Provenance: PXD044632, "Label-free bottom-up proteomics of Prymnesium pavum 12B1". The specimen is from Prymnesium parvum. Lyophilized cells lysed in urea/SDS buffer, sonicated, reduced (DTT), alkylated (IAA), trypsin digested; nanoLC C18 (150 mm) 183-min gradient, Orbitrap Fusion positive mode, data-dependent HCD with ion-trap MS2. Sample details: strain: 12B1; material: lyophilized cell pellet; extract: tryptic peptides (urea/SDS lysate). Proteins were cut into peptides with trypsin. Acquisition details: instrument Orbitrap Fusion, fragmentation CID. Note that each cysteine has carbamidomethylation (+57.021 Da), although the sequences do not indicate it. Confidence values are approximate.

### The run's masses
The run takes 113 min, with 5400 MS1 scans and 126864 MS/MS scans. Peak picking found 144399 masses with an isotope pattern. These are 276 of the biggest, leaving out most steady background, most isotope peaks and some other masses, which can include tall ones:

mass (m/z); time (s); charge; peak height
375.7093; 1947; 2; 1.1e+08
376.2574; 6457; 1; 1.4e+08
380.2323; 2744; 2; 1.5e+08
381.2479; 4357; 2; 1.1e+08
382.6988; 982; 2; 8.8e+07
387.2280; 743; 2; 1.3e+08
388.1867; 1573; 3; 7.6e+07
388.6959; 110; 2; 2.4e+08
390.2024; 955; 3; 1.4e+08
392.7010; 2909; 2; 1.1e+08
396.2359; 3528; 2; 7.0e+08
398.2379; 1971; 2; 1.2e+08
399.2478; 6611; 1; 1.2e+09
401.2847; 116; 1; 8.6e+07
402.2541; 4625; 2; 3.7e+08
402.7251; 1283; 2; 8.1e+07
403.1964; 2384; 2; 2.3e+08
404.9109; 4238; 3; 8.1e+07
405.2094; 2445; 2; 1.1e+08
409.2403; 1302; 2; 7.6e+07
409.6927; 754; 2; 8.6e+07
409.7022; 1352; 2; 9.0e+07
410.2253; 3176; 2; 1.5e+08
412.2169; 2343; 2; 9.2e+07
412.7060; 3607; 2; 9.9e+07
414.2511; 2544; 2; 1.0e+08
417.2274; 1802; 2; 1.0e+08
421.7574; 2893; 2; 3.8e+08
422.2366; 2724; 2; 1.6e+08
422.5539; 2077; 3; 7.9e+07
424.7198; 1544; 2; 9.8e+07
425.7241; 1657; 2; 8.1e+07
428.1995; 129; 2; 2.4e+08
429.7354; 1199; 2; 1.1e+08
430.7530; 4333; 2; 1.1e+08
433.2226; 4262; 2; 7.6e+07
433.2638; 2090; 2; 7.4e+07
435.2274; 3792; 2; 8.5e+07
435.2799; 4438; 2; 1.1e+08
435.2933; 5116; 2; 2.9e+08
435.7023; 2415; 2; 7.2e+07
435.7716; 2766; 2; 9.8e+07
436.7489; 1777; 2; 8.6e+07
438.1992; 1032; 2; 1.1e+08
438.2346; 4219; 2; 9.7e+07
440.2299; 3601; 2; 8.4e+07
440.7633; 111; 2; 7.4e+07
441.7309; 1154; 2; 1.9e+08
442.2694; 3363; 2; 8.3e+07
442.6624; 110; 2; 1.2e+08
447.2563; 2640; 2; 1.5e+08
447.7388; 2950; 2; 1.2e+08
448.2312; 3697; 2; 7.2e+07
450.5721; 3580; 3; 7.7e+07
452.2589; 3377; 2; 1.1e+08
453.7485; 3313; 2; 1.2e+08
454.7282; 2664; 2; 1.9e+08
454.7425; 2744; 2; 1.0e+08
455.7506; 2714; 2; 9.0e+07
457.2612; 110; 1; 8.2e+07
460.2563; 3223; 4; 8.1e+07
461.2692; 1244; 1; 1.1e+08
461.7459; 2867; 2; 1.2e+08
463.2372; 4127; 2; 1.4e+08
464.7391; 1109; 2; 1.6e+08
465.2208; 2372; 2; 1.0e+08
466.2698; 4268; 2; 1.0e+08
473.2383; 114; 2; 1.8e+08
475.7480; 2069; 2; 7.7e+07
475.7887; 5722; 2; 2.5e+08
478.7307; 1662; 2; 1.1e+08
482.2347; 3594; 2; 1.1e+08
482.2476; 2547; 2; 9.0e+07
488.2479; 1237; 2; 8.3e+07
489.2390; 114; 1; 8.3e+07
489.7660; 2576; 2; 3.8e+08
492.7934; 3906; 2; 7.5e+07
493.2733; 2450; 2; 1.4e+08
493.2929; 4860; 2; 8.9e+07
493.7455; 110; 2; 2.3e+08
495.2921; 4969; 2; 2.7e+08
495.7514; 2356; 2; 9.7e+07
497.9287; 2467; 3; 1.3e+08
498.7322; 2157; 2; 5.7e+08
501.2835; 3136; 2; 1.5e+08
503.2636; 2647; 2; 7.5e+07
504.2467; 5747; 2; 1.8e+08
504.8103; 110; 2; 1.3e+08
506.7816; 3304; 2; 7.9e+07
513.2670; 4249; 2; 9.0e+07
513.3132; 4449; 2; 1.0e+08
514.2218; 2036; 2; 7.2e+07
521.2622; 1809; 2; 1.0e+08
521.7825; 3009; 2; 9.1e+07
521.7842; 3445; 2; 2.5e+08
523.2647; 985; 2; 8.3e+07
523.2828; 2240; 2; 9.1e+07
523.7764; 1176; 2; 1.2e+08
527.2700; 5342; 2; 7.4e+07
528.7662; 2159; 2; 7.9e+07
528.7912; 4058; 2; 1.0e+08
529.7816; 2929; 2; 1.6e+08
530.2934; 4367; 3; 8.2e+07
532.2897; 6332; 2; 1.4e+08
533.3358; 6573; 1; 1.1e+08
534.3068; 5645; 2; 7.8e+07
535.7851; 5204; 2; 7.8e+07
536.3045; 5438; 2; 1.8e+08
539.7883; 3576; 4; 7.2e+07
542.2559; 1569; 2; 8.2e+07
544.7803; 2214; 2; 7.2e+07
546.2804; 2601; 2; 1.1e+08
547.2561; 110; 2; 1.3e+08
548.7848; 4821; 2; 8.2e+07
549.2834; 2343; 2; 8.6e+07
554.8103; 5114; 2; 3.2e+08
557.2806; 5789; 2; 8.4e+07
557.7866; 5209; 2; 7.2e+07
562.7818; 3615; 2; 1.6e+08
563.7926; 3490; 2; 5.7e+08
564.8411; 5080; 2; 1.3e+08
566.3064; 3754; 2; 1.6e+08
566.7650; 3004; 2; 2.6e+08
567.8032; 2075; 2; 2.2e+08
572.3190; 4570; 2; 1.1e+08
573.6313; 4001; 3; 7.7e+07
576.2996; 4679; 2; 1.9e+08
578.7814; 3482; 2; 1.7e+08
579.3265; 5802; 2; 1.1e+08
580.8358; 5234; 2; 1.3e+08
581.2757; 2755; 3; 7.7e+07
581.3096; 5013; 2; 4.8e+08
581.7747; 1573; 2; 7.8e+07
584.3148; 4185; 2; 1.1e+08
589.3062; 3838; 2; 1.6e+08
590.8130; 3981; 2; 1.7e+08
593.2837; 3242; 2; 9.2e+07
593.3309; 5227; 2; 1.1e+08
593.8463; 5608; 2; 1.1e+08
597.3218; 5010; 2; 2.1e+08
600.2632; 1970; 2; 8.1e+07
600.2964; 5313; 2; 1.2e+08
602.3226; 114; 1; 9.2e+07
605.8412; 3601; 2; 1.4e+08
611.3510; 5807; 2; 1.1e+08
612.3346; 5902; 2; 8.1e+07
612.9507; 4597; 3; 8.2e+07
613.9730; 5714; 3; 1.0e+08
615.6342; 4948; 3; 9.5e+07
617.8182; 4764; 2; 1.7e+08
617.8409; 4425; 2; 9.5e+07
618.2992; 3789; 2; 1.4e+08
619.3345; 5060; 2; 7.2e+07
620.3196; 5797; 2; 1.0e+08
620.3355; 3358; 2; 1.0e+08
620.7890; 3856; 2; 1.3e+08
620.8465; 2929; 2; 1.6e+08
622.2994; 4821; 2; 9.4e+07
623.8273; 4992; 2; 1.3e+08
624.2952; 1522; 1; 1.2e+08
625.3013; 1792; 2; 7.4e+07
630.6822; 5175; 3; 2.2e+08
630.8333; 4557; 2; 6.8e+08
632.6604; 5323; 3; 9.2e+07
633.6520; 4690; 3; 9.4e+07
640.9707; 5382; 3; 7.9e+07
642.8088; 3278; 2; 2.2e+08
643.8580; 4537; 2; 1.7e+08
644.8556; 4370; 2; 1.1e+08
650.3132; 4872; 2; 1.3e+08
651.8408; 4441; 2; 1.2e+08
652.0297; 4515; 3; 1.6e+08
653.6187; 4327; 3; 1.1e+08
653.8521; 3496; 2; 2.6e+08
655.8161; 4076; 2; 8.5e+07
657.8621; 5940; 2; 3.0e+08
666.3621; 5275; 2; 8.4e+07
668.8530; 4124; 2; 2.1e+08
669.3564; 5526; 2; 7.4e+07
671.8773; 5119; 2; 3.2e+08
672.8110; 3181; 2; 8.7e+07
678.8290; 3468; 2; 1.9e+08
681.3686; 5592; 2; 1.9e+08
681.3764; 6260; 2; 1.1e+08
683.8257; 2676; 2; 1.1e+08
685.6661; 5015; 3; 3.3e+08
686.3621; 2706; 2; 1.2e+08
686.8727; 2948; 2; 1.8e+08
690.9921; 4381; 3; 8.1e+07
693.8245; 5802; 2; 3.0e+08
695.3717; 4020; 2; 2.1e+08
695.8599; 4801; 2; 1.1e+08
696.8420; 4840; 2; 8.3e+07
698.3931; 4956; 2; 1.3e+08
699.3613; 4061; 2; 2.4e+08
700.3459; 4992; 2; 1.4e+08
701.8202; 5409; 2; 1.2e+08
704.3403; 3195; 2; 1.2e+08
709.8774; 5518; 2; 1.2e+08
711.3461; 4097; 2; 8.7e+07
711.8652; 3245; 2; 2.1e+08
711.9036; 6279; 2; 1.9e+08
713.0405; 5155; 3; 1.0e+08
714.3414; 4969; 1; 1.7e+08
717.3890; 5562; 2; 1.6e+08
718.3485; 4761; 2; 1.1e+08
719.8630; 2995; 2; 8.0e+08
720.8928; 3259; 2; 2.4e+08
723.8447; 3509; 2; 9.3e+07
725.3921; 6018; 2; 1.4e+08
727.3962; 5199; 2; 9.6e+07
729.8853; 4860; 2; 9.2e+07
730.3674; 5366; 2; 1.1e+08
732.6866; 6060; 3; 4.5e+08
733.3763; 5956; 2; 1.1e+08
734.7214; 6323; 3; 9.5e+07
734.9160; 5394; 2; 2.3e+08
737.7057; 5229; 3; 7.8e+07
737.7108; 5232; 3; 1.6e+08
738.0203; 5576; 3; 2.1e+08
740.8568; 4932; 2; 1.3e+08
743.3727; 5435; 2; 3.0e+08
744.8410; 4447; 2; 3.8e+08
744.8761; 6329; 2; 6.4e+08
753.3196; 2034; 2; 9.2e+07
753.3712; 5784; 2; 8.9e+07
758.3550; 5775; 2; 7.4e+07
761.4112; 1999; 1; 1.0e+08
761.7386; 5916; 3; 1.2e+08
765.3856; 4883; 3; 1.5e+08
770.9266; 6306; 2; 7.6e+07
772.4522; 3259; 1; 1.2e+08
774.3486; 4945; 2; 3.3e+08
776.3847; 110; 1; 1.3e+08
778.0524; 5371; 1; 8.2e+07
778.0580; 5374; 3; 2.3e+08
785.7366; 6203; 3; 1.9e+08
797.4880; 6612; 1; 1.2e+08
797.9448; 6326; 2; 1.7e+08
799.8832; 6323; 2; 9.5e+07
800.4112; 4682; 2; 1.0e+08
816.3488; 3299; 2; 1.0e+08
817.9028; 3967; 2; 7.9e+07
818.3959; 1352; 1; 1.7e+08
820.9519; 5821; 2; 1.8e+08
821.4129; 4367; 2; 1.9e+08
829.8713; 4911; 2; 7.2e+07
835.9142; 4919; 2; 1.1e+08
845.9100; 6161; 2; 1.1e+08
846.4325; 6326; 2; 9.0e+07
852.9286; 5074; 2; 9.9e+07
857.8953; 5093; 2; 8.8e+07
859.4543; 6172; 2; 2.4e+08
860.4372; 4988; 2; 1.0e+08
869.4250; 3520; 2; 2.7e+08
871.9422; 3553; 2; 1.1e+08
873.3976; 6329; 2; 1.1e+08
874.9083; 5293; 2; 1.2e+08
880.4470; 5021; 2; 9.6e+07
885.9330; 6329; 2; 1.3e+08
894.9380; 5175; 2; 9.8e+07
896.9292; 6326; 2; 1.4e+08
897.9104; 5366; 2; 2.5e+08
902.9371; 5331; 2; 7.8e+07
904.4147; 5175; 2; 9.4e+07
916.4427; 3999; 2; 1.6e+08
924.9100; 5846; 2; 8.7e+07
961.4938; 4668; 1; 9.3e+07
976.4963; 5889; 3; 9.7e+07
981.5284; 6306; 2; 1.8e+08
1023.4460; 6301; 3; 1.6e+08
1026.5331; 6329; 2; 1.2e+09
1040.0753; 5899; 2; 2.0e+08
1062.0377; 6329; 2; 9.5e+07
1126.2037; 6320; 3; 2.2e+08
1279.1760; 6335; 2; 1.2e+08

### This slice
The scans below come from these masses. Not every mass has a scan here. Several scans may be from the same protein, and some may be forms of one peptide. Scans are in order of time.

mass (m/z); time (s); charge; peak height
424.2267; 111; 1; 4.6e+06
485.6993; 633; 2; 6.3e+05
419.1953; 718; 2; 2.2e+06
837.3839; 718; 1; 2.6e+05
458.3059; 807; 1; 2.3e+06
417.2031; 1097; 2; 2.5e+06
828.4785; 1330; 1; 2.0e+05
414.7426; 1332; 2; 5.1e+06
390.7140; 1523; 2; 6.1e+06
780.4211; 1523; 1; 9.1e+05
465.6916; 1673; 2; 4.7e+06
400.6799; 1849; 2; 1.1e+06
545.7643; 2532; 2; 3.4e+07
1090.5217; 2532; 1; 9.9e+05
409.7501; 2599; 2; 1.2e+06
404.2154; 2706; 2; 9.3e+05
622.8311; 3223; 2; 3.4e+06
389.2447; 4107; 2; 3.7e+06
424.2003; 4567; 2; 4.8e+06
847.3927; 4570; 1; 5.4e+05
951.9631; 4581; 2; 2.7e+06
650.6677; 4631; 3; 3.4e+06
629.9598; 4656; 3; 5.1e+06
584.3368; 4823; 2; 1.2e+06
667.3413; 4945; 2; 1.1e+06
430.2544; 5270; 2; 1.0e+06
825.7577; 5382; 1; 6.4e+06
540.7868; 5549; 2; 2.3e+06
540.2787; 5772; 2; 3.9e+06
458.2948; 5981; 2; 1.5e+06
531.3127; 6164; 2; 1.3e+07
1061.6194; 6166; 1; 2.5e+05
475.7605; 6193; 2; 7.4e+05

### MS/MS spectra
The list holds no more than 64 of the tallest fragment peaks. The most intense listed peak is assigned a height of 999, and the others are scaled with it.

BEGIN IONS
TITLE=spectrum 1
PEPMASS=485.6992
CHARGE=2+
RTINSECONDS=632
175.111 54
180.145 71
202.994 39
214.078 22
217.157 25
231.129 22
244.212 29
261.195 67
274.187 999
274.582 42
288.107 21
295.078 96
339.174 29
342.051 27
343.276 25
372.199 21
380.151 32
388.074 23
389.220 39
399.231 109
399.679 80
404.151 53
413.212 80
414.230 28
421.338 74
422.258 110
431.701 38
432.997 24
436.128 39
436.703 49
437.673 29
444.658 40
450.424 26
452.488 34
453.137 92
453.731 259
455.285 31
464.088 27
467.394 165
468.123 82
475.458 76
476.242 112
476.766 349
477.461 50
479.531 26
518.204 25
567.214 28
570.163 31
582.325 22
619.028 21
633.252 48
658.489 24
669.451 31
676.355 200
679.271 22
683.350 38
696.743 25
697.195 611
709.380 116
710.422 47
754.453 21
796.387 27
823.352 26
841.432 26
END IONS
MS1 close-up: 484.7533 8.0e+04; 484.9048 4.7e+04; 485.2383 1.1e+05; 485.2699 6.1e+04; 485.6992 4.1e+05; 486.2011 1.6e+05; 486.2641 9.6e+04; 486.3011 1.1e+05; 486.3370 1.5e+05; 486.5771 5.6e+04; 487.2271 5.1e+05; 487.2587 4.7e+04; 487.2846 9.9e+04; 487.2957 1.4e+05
What each peak is:
y1: 175.11
y2: 274.19
y3: 389.22
y7: 823.35
b2: 295.08
b4: 453.14
b6: 697.20
y3-17: 372.20
Match: M[Oxidation]M[Oxidation]GTEDVR
Chance of being right: 0.99
Source protein: 60S ribosomal protein L31 (AB1Y20_016832, A0AB34I946)

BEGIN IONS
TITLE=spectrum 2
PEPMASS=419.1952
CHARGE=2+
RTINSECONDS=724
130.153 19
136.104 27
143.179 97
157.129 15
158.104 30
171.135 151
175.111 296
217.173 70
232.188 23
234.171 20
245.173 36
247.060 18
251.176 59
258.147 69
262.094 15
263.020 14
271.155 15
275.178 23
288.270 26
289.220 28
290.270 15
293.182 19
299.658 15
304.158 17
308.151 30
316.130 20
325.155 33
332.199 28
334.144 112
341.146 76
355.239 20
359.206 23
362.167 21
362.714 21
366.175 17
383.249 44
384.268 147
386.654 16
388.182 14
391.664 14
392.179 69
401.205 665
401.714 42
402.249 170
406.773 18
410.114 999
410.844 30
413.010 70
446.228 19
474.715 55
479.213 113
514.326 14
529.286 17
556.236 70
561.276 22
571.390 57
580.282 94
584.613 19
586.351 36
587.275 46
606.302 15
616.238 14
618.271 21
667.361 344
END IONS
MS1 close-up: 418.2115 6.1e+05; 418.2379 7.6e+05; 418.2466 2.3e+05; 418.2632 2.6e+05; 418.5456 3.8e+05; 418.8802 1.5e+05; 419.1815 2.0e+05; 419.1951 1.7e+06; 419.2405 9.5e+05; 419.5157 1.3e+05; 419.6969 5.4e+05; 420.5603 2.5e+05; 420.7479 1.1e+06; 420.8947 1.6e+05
What each peak is:
y3: 392.18
y4: 479.21
y5: 580.28
y6(2+): 334.14
b3: 258.15
b4: 359.21
b5: 446.23
y6-18(2+): 325.16
Match: GLSTSCGR
Chance of being right: 0.90
Source protein: Mitochondrial carrier protein (AB1Y20_020160, A0AB34JWA7)

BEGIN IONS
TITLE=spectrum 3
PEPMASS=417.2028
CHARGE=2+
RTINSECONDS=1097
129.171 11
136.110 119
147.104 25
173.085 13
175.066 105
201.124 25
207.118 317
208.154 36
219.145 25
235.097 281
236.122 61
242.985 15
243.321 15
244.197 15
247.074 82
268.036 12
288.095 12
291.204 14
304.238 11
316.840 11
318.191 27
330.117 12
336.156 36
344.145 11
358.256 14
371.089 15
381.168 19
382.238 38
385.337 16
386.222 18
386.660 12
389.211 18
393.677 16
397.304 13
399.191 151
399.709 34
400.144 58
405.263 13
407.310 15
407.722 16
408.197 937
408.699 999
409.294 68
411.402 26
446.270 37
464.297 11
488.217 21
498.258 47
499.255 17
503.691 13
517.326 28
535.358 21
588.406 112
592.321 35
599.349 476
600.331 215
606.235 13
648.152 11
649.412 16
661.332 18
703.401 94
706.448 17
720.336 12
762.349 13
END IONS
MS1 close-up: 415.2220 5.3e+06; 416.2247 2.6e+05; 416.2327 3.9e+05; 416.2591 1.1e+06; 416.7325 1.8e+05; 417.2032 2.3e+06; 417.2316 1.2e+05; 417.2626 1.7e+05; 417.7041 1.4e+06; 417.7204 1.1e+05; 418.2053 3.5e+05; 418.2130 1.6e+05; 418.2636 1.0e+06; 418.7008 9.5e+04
What each peak is: -
Match: none found

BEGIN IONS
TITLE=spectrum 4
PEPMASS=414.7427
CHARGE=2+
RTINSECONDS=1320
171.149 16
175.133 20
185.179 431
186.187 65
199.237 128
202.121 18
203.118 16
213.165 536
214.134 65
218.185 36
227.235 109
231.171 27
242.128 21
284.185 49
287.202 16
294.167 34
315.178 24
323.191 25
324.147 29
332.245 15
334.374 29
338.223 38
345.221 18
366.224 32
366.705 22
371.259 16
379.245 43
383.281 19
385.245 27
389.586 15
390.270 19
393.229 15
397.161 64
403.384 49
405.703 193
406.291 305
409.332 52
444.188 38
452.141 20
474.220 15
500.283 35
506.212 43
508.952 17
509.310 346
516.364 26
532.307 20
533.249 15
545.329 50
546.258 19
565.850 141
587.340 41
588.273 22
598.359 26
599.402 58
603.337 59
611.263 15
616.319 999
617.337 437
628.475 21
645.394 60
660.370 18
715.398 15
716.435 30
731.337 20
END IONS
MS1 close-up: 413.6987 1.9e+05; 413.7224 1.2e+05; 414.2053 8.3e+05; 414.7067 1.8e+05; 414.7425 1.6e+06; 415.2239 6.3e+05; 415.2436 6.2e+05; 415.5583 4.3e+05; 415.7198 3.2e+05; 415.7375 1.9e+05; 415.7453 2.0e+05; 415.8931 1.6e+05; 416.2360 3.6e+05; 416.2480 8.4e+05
What each peak is:
y6: 616.32
y7: 715.40
b2: 213.17
b4: 385.25
Match: LVATPEAK
Chance of being right: 0.90
Source protein: Dihydrolipoamide acetyltransferase component of pyruvate dehydrogenase complex (AB1Y20_011740, A0AB34II98)

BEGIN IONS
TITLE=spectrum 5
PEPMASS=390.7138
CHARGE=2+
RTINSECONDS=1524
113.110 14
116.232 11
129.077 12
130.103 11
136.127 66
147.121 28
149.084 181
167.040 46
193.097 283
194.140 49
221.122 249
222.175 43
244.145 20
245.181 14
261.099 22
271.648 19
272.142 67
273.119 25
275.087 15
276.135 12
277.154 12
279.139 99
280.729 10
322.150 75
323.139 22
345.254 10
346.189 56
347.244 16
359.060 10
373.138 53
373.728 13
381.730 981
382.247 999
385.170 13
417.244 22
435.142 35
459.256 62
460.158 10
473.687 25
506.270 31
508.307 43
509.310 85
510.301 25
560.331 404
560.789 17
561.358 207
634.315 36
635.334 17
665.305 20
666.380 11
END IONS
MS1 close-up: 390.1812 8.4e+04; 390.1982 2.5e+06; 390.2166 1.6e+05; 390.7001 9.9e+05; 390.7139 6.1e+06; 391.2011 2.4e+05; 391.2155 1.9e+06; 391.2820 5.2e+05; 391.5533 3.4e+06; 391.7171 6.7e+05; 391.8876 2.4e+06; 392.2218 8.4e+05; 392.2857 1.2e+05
What each peak is:
y5: 560.33
b3: 322.15
b5: 506.27
b6: 634.32
a2: 193.10
Match: GYTLAQK
Chance of being right: 0.99
Source protein: Aconitate hydratase B (AB1Y20_016560, A0AB34IB11)

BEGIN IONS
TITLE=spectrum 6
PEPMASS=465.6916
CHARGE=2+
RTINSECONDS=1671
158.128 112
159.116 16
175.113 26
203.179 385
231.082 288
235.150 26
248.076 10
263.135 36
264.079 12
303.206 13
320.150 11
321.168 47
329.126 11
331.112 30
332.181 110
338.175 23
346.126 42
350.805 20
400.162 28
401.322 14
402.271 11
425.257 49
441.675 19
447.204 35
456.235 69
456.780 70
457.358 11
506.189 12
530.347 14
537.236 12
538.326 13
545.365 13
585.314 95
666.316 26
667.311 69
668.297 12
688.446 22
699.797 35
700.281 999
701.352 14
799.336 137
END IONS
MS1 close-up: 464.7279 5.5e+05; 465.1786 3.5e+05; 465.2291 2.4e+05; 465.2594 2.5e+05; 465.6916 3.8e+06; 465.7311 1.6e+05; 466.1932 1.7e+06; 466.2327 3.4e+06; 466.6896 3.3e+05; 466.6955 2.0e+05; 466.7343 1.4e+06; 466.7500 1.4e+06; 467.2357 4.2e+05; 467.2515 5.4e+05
What each peak is:
y1: 175.11
y2: 338.18
y5: 700.28
y6: 799.34
y6(2+): 400.16
b3: 346.13
b4: 506.19
y2-17: 321.17
Match: MVDCSYR
Chance of being right: 0.99
Source protein: ABC transporter domain-containing protein (AB1Y20_005507, A0AB34J6F6)

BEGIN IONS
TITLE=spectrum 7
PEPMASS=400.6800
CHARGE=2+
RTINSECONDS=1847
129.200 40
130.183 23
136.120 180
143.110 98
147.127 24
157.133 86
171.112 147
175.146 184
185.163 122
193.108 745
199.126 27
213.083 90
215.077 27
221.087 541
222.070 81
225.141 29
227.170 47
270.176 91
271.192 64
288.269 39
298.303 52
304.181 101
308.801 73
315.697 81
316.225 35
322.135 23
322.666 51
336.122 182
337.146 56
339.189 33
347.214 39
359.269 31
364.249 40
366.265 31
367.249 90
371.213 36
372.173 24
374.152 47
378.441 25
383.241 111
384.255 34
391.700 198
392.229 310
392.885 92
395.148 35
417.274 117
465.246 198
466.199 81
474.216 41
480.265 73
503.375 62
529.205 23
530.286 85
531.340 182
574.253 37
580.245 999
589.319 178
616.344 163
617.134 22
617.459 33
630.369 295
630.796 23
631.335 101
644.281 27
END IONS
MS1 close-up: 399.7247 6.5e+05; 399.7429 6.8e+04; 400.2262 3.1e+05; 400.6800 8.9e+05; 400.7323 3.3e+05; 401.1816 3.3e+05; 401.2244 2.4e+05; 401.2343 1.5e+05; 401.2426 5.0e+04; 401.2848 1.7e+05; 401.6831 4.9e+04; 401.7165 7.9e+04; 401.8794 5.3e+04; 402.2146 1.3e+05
What each peak is:
y4: 465.25
y6(2+): 372.17
b2: 221.09
b3: 336.12
Match: GYDGFNK
Chance of being right: 0.90
Source protein: FAS1 domain-containing protein (AB1Y20_020561, A0AB34JXS5)

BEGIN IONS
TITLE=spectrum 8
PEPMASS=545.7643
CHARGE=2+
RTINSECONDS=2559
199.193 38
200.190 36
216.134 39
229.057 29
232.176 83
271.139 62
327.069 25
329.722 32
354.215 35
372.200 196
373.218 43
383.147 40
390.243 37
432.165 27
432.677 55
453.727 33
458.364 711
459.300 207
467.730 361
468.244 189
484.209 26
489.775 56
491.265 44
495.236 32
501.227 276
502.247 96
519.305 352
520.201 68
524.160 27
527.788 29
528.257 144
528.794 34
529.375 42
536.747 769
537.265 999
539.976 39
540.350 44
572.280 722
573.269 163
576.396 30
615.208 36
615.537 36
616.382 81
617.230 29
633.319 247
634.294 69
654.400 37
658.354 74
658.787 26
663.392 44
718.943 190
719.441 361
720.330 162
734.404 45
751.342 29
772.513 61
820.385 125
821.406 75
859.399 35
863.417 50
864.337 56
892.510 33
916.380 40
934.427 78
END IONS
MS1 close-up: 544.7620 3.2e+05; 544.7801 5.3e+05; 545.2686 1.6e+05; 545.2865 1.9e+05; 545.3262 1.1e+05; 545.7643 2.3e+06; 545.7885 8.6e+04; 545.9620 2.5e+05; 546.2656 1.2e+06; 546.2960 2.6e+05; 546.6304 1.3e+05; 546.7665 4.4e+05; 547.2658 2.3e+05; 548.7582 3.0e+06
What each peak is:
y5: 572.28
y7: 820.39
y8: 934.43
y8(2+): 467.73
b3: 271.14
b4: 372.20
b6: 633.32
b8: 859.40
b9: 916.38
b5-18: 501.23
b5-17: 502.25
parent-18(2+): 536.75
parent-17(2+): 537.27
Match: GVNTFNPEGR
Chance of being right: 0.99
Source protein: Proteasome alpha-type subunits domain-containing protein (AB1Y20_022179, A0AB34JFF4)

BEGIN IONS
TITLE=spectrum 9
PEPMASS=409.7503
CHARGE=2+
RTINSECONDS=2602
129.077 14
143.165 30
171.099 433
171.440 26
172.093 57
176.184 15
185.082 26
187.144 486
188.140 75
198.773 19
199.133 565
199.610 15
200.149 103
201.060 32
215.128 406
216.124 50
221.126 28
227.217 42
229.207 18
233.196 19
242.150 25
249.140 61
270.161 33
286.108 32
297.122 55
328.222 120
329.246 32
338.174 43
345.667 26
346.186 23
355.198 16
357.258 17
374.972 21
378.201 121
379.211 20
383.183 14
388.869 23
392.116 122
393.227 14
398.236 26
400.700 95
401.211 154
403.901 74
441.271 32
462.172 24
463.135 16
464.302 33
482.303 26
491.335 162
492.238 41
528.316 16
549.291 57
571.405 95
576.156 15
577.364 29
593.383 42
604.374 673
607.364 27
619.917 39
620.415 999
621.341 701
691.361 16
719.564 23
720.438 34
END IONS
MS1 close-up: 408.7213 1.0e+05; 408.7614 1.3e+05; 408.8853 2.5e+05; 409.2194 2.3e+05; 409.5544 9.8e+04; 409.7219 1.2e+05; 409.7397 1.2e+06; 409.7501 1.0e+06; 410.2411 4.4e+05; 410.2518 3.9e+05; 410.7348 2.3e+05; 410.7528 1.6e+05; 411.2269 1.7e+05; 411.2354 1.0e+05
What each peak is:
y4: 378.20
y6: 604.37
b3: 328.22
a2: 187.14
y4 iso1: 379.21
Match: TLLLSSGK
Chance of being right: 0.90
Source protein: Membrane insertase YidC/Oxa/ALB C-terminal domain-containing protein (AB1Y20_016963, A0AB34IDV9)

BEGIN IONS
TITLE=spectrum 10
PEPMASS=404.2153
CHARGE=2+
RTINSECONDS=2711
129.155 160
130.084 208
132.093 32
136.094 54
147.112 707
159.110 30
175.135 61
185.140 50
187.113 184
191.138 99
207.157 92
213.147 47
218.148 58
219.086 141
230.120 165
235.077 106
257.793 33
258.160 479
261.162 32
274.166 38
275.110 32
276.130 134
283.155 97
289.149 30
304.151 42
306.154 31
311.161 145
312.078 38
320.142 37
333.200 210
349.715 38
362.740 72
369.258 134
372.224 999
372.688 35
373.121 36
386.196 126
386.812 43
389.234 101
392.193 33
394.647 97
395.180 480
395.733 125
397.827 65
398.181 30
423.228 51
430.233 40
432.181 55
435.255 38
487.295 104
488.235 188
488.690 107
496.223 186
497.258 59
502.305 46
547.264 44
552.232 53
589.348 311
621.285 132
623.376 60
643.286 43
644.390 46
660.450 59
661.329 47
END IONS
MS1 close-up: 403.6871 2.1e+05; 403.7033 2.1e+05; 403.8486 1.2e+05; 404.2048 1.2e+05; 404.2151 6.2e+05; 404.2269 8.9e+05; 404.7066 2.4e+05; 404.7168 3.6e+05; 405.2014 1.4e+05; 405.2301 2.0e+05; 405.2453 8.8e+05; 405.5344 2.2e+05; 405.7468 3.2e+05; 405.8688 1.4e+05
What each peak is:
y1: 147.11
y5: 589.35
b2: 219.09
b6: 661.33
y1-17: 130.08
parent-64(2+): 372.22
Match: M[Oxidation]ATIVEK
Chance of being right: 0.45
Source protein: OBG-type G domain-containing protein (AB1Y20_023004, A0AB34JCU6), if the peptide is right

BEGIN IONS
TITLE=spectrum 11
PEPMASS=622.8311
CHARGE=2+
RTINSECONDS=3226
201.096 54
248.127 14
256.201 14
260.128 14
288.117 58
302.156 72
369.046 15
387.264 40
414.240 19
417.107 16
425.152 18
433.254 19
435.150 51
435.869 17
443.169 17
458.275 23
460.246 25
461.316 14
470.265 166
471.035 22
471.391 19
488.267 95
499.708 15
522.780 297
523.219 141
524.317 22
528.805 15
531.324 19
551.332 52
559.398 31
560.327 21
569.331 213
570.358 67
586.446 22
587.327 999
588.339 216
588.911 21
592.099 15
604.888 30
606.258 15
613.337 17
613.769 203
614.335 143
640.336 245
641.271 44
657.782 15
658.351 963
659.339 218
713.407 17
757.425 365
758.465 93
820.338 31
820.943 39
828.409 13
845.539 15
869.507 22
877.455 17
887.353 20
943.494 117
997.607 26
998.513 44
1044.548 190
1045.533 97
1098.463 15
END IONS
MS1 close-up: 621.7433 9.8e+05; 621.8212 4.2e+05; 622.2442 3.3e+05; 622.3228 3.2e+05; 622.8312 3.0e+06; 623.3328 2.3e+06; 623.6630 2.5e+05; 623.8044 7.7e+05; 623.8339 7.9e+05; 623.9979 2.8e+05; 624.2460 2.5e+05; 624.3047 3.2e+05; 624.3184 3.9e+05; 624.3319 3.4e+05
What each peak is:
y4: 433.25
y8: 757.43
y9: 943.49
y10: 1044.55
y10(2+): 522.78
b4: 488.27
b5: 587.33
b6: 658.35
b5-18: 569.33
b6-18: 640.34
parent-17(2+): 614.34
b5 iso1: 588.34
Match: TVTWVAPGGQTK
Chance of being right: 0.99
Source protein: 2Fe-2S ferredoxin-type domain-containing protein (AB1Y20_023564, A0AB34JHF9)

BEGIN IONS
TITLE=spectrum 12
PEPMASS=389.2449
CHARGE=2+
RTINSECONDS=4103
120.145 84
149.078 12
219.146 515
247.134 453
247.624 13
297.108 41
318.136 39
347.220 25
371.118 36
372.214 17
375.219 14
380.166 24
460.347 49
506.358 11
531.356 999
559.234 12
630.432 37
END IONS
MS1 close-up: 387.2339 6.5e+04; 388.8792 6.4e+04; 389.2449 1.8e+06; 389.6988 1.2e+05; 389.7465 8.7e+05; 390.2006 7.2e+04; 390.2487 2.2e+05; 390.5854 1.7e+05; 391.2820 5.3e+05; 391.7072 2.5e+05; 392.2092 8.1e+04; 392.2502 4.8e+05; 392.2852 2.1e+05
What each peak is:
y3: 347.22
y5: 531.36
y6: 630.43
a2: 219.15
Match: FVAISLK
Chance of being right: 0.95
Source protein: Lysine 2,3-aminomutase (AB1Y20_007587, A0AB34IVN3)

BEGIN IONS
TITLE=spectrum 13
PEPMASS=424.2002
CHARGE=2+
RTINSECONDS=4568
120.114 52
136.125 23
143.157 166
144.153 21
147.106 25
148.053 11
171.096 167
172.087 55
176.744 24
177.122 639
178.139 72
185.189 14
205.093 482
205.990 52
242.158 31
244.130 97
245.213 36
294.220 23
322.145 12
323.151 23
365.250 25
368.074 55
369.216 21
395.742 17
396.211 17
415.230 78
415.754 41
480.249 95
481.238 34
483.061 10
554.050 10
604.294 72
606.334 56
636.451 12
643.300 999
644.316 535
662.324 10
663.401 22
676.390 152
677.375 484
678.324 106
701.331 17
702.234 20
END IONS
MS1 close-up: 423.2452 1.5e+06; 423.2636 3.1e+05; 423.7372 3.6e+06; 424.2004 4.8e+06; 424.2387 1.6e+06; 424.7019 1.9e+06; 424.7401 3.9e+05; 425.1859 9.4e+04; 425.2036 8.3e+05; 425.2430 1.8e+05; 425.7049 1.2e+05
What each peak is:
y4: 480.25
y5: 643.30
b2: 205.09
Match: GFYDAFK
Chance of being right: 0.90
Source protein: CHCH domain-containing protein (AB1Y20_008365, A0AB34IUC2)

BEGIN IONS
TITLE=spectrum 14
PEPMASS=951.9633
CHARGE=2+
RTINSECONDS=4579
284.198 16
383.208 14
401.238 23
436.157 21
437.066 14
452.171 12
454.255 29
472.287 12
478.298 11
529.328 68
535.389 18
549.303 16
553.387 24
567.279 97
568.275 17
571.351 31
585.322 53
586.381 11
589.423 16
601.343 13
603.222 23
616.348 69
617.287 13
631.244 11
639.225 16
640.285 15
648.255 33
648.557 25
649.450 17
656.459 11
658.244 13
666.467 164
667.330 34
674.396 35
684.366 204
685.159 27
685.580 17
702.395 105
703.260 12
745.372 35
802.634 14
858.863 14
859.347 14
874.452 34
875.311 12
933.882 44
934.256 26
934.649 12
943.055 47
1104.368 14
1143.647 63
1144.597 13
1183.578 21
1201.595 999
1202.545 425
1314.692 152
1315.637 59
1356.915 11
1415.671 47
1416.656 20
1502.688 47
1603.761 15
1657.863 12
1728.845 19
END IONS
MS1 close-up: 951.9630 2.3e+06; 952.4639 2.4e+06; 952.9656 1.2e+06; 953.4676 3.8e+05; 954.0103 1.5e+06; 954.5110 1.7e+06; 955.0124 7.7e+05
What each peak is:
y5: 529.33
y6: 616.35
y7: 745.37
y8: 874.45
y13: 1415.67
y14: 1502.69
y15: 1603.76
b4: 401.24
b7: 702.40
b17: 1728.85
y11-18: 1183.58
b7-18: 684.37
y13 iso1: 1416.66
Match: VSLTSTLPDDEESPSVAR
Chance of being right: 0.99
Source protein: Uncharacterized protein (AB1Y20_023525, A0AB34JE04)

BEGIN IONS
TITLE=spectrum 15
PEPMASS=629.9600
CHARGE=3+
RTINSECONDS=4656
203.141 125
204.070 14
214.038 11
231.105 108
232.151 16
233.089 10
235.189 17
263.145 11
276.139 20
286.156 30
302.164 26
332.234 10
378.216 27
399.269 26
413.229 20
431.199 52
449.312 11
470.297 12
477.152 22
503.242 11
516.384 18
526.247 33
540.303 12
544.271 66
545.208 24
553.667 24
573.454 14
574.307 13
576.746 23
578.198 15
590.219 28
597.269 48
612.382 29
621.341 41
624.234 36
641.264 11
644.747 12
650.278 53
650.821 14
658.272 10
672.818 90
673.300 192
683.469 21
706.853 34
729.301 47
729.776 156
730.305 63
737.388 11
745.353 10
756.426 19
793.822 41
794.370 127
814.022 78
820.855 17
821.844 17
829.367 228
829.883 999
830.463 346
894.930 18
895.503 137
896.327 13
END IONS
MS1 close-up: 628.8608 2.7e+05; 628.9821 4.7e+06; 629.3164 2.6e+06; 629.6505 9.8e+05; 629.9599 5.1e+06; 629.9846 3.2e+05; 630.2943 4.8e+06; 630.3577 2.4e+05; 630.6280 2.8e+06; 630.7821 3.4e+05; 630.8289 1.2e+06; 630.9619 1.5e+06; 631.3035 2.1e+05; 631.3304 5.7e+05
What each peak is:
y12(2+): 672.82
y15(2+): 829.37
y16(2+): 894.93
b3: 302.16
b4: 431.20
b5: 544.27
b12(2+): 658.27
y15-17(2+): 820.86
Match: VMAEIGCNHMGDLEIAK
Chance of being right: 0.90
Source protein: PseI/NeuA/B-like domain-containing protein (AB1Y20_020291, A0AB34JWN8) (or a close relative)

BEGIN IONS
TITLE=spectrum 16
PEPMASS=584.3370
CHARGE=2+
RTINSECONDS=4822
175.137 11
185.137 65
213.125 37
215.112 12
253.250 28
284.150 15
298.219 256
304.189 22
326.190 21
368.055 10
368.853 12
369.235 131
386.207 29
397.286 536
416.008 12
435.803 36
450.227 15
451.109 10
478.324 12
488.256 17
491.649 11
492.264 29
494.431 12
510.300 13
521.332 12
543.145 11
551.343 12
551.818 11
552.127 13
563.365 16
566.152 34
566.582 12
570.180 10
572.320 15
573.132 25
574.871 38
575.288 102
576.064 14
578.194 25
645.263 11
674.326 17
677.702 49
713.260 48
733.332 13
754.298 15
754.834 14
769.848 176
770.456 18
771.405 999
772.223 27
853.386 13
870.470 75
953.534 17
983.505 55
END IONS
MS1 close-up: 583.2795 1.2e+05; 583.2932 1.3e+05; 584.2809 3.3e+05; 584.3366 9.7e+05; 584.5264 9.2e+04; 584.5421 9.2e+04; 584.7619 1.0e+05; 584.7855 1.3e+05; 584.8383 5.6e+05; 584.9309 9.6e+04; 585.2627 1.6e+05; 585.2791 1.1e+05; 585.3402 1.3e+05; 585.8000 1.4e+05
What each peak is:
y6: 674.33
y7: 771.41
y7(2+): 386.21
y8: 870.47
y9(2+): 492.26
b3: 298.22
b4: 397.29
b6: 551.34
Match: ALLVPGEAELR
Chance of being right: 0.95
Source protein: Uncharacterized protein (AB1Y20_008918, A0AB34K571)

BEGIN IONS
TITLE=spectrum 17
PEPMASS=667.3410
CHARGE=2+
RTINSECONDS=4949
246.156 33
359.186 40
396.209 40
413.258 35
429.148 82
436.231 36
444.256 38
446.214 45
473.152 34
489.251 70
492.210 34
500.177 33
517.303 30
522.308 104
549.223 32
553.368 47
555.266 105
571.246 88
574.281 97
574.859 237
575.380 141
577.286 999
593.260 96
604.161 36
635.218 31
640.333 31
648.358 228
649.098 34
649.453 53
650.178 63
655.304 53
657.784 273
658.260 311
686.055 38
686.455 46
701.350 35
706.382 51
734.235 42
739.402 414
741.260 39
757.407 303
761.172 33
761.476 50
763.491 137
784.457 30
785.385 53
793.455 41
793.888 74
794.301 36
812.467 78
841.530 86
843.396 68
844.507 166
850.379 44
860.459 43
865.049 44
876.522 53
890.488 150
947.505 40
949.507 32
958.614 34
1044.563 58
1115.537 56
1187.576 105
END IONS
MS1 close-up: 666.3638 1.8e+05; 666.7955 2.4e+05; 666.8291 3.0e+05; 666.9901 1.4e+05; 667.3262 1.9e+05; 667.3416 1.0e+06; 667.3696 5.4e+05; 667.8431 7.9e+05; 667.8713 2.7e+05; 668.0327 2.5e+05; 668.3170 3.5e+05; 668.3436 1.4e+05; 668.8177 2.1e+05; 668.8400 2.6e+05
What each peak is:
y4: 577.29
y10(2+): 574.28
b5: 444.26
b8: 757.41
b11: 1187.58
b6-18: 555.27
b8-18: 739.40
Match: SVTGVELAPWM[Oxidation]K
Chance of being right: 0.90
Source protein: Fibronectin type-III domain-containing protein (AB1Y20_021569, A0AB34JLW6)

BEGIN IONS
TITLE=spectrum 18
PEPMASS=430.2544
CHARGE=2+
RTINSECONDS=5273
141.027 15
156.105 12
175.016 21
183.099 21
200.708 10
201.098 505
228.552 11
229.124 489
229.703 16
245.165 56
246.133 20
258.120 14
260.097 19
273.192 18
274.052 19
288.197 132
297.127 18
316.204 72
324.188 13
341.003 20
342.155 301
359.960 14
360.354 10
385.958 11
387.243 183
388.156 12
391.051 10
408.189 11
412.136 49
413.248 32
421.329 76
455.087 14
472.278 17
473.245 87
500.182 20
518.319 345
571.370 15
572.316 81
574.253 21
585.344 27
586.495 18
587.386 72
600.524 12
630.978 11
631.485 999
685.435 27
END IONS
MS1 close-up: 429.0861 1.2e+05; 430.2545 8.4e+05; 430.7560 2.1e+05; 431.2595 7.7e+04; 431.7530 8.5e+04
What each peak is:
y2: 288.20
y4: 518.32
y5(2+): 316.20
b2: 229.12
b4: 473.25
b5: 572.32
b3-18: 324.19
Match: DILMVIR
Chance of being right: 0.98
Source protein: ACT domain-containing protein (AB1Y20_003357, A0AB34JAN3)

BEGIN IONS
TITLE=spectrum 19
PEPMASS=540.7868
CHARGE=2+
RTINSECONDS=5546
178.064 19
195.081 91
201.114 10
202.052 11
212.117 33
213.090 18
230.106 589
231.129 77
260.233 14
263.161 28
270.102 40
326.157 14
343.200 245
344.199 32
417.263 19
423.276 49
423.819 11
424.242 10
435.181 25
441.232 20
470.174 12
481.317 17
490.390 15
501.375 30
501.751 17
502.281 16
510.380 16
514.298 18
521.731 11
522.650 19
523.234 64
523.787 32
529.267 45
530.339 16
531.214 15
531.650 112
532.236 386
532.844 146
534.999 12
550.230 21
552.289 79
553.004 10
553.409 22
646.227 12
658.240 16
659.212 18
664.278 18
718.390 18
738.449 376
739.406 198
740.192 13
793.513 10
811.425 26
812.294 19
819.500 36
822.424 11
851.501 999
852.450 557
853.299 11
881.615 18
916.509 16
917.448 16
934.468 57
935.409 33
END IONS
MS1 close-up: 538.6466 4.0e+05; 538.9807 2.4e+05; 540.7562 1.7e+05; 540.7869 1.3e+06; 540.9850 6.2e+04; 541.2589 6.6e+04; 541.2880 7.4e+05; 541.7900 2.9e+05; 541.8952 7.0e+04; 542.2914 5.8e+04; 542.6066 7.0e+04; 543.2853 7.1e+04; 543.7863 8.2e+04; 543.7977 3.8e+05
What each peak is:
y3: 423.28
y4: 552.29
b2: 230.11
b3: 343.20
b4: 529.27
b7: 934.47
b2-17: 213.09
b3-17: 326.16
b7-17: 917.45
b3 iso1: 344.20
Match: TQLWEYLK
Chance of being right: 0.99
Source protein: Nop domain-containing protein (AB1Y20_007732, A0AB34IZR4)

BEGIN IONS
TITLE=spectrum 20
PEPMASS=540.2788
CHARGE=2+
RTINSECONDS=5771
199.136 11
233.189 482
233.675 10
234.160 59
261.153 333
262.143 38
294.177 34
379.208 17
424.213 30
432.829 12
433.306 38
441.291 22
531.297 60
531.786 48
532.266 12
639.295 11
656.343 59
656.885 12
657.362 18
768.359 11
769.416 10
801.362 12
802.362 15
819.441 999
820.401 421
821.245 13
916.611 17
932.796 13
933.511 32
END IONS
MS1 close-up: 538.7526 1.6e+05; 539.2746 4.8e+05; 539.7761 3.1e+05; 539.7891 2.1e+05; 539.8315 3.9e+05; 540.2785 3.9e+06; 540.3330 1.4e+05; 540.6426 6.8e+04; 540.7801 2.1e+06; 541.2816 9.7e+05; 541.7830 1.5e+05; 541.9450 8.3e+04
What each peak is:
y2: 294.18
y5: 656.34
b2: 261.15
b3: 424.21
b5: 639.30
y6-18: 801.36
y6-17: 802.36
b6-18: 768.36
Match: FIYNTFFK
Chance of being right: 0.99
Source protein: Complex III subunit 9 (AB1Y20_011627, A0AB34IJL4)

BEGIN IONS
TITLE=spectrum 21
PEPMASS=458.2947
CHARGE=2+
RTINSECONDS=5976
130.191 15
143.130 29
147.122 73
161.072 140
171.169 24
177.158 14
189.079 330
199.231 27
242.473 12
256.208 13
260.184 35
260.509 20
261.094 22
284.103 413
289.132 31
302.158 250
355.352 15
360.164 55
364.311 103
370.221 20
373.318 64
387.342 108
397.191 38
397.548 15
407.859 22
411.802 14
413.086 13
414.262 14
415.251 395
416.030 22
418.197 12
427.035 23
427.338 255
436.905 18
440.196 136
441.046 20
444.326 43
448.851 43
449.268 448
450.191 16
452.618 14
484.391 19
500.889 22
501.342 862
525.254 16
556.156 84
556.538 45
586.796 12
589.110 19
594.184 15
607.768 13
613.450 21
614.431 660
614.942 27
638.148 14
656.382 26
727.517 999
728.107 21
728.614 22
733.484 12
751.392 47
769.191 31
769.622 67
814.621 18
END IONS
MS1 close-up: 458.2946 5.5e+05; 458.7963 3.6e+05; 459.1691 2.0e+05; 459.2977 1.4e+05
What each peak is:
y4: 444.33
y5: 501.34
y6: 614.43
y7: 727.52
b4: 415.25
b7: 656.38
Match: TSLLGALLK
Chance of being right: 0.99
Source protein: Uncharacterized protein (AB1Y20_011275, A0AB34IP37)

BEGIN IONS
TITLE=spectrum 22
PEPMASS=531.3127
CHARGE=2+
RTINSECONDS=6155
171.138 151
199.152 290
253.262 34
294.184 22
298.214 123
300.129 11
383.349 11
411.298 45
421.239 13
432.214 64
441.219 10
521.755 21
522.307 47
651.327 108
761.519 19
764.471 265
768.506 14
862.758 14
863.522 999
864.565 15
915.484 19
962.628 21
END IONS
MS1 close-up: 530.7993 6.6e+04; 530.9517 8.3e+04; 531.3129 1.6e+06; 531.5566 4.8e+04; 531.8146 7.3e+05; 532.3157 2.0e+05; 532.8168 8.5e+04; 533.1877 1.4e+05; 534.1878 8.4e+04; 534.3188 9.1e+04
What each peak is:
y2: 294.18
y4: 522.31
y5: 651.33
y7: 863.52
b2: 199.15
b3: 298.21
b4: 411.30
b8: 915.48
Match: VVVIEDLFK
Chance of being right: 0.99
Source protein: Uncharacterized protein (AB1Y20_011260, A0AB34IPK7)

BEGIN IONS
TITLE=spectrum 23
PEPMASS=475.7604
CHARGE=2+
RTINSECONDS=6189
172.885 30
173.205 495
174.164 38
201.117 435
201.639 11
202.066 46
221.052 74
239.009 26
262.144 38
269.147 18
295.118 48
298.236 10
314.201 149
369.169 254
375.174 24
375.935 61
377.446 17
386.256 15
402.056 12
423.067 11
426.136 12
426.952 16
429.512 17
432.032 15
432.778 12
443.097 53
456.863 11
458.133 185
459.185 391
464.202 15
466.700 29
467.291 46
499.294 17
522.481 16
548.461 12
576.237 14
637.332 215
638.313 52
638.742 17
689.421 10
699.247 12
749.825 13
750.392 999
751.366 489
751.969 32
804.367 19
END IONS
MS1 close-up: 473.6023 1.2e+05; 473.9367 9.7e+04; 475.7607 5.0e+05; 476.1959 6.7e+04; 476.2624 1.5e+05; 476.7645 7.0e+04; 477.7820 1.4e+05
What each peak is:
y2: 262.14
y5: 637.33
y6: 750.39
b2: 201.12
b3: 314.20
Match: SLIDFLDK
Chance of being right: 0.90
Source protein: Annexin (AB1Y20_001796, A0AB34KEK0)

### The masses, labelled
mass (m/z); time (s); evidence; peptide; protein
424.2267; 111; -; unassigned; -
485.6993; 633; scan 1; M[Oxidation]M[Oxidation]GTEDVR; 60S ribosomal protein L31 (A0AB34I946)
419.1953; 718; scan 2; GLSTSCGR; Mitochondrial carrier protein (A0AB34JWA7)
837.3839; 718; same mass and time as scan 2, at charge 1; GLSTSCGR; Mitochondrial carrier protein (A0AB34JWA7)
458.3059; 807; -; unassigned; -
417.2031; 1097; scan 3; unassigned; -
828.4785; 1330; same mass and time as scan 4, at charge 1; LVATPEAK; Dihydrolipoamide acetyltransferase component of pyruvate dehydrogenase complex (A0AB34II98)
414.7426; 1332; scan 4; LVATPEAK; Dihydrolipoamide acetyltransferase component of pyruvate dehydrogenase complex (A0AB34II98)
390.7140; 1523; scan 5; GYTLAQK; Aconitate hydratase B (A0AB34IB11)
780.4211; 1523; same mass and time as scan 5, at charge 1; GYTLAQK; Aconitate hydratase B (A0AB34IB11)
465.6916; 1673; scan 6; MVDCSYR; ABC transporter domain-containing protein (A0AB34J6F6)
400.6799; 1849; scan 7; GYDGFNK; FAS1 domain-containing protein (A0AB34JXS5)
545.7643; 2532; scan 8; GVNTFNPEGR; Proteasome alpha-type subunits domain-containing protein (A0AB34JFF4)
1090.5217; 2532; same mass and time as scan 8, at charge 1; GVNTFNPEGR; Proteasome alpha-type subunits domain-containing protein (A0AB34JFF4)
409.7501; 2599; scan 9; TLLLSSGK; Membrane insertase YidC/Oxa/ALB C-terminal domain-containing protein (A0AB34IDV9)
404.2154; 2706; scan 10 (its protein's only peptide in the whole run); M[Oxidation]ATIVEK (only a guess); OBG-type G domain-containing protein (A0AB34JCU6), if the peptide is right (rests on one peptide)
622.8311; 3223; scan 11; TVTWVAPGGQTK; 2Fe-2S ferredoxin-type domain-containing protein (A0AB34JHF9)
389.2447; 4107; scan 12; FVAISLK; Lysine 2,3-aminomutase (A0AB34IVN3)
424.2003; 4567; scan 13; GFYDAFK; CHCH domain-containing protein (A0AB34IUC2)
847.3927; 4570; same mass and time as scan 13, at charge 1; GFYDAFK; CHCH domain-containing protein (A0AB34IUC2)
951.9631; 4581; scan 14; VSLTSTLPDDEESPSVAR; Uncharacterized protein (A0AB34JE04)
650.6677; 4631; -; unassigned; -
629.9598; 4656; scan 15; VMAEIGCNHMGDLEIAK; PseI/NeuA/B-like domain-containing protein (A0AB34JWN8) (or a close relative)
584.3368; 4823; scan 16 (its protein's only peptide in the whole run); ALLVPGEAELR; Uncharacterized protein (A0AB34K571) (rests on one peptide)
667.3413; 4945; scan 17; SVTGVELAPWM[Oxidation]K; Fibronectin type-III domain-containing protein (A0AB34JLW6)
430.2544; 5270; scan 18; DILMVIR; ACT domain-containing protein (A0AB34JAN3)
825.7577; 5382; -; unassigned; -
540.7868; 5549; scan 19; TQLWEYLK; Nop domain-containing protein (A0AB34IZR4)
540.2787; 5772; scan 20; FIYNTFFK; Complex III subunit 9 (A0AB34IJL4)
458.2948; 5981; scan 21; TSLLGALLK; Uncharacterized protein (A0AB34IP37)
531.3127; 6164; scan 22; VVVIEDLFK; Uncharacterized protein (A0AB34IPK7)
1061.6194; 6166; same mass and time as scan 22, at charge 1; VVVIEDLFK; Uncharacterized protein (A0AB34IPK7)
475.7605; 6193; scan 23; SLIDFLDK; Annexin (A0AB34KEK0)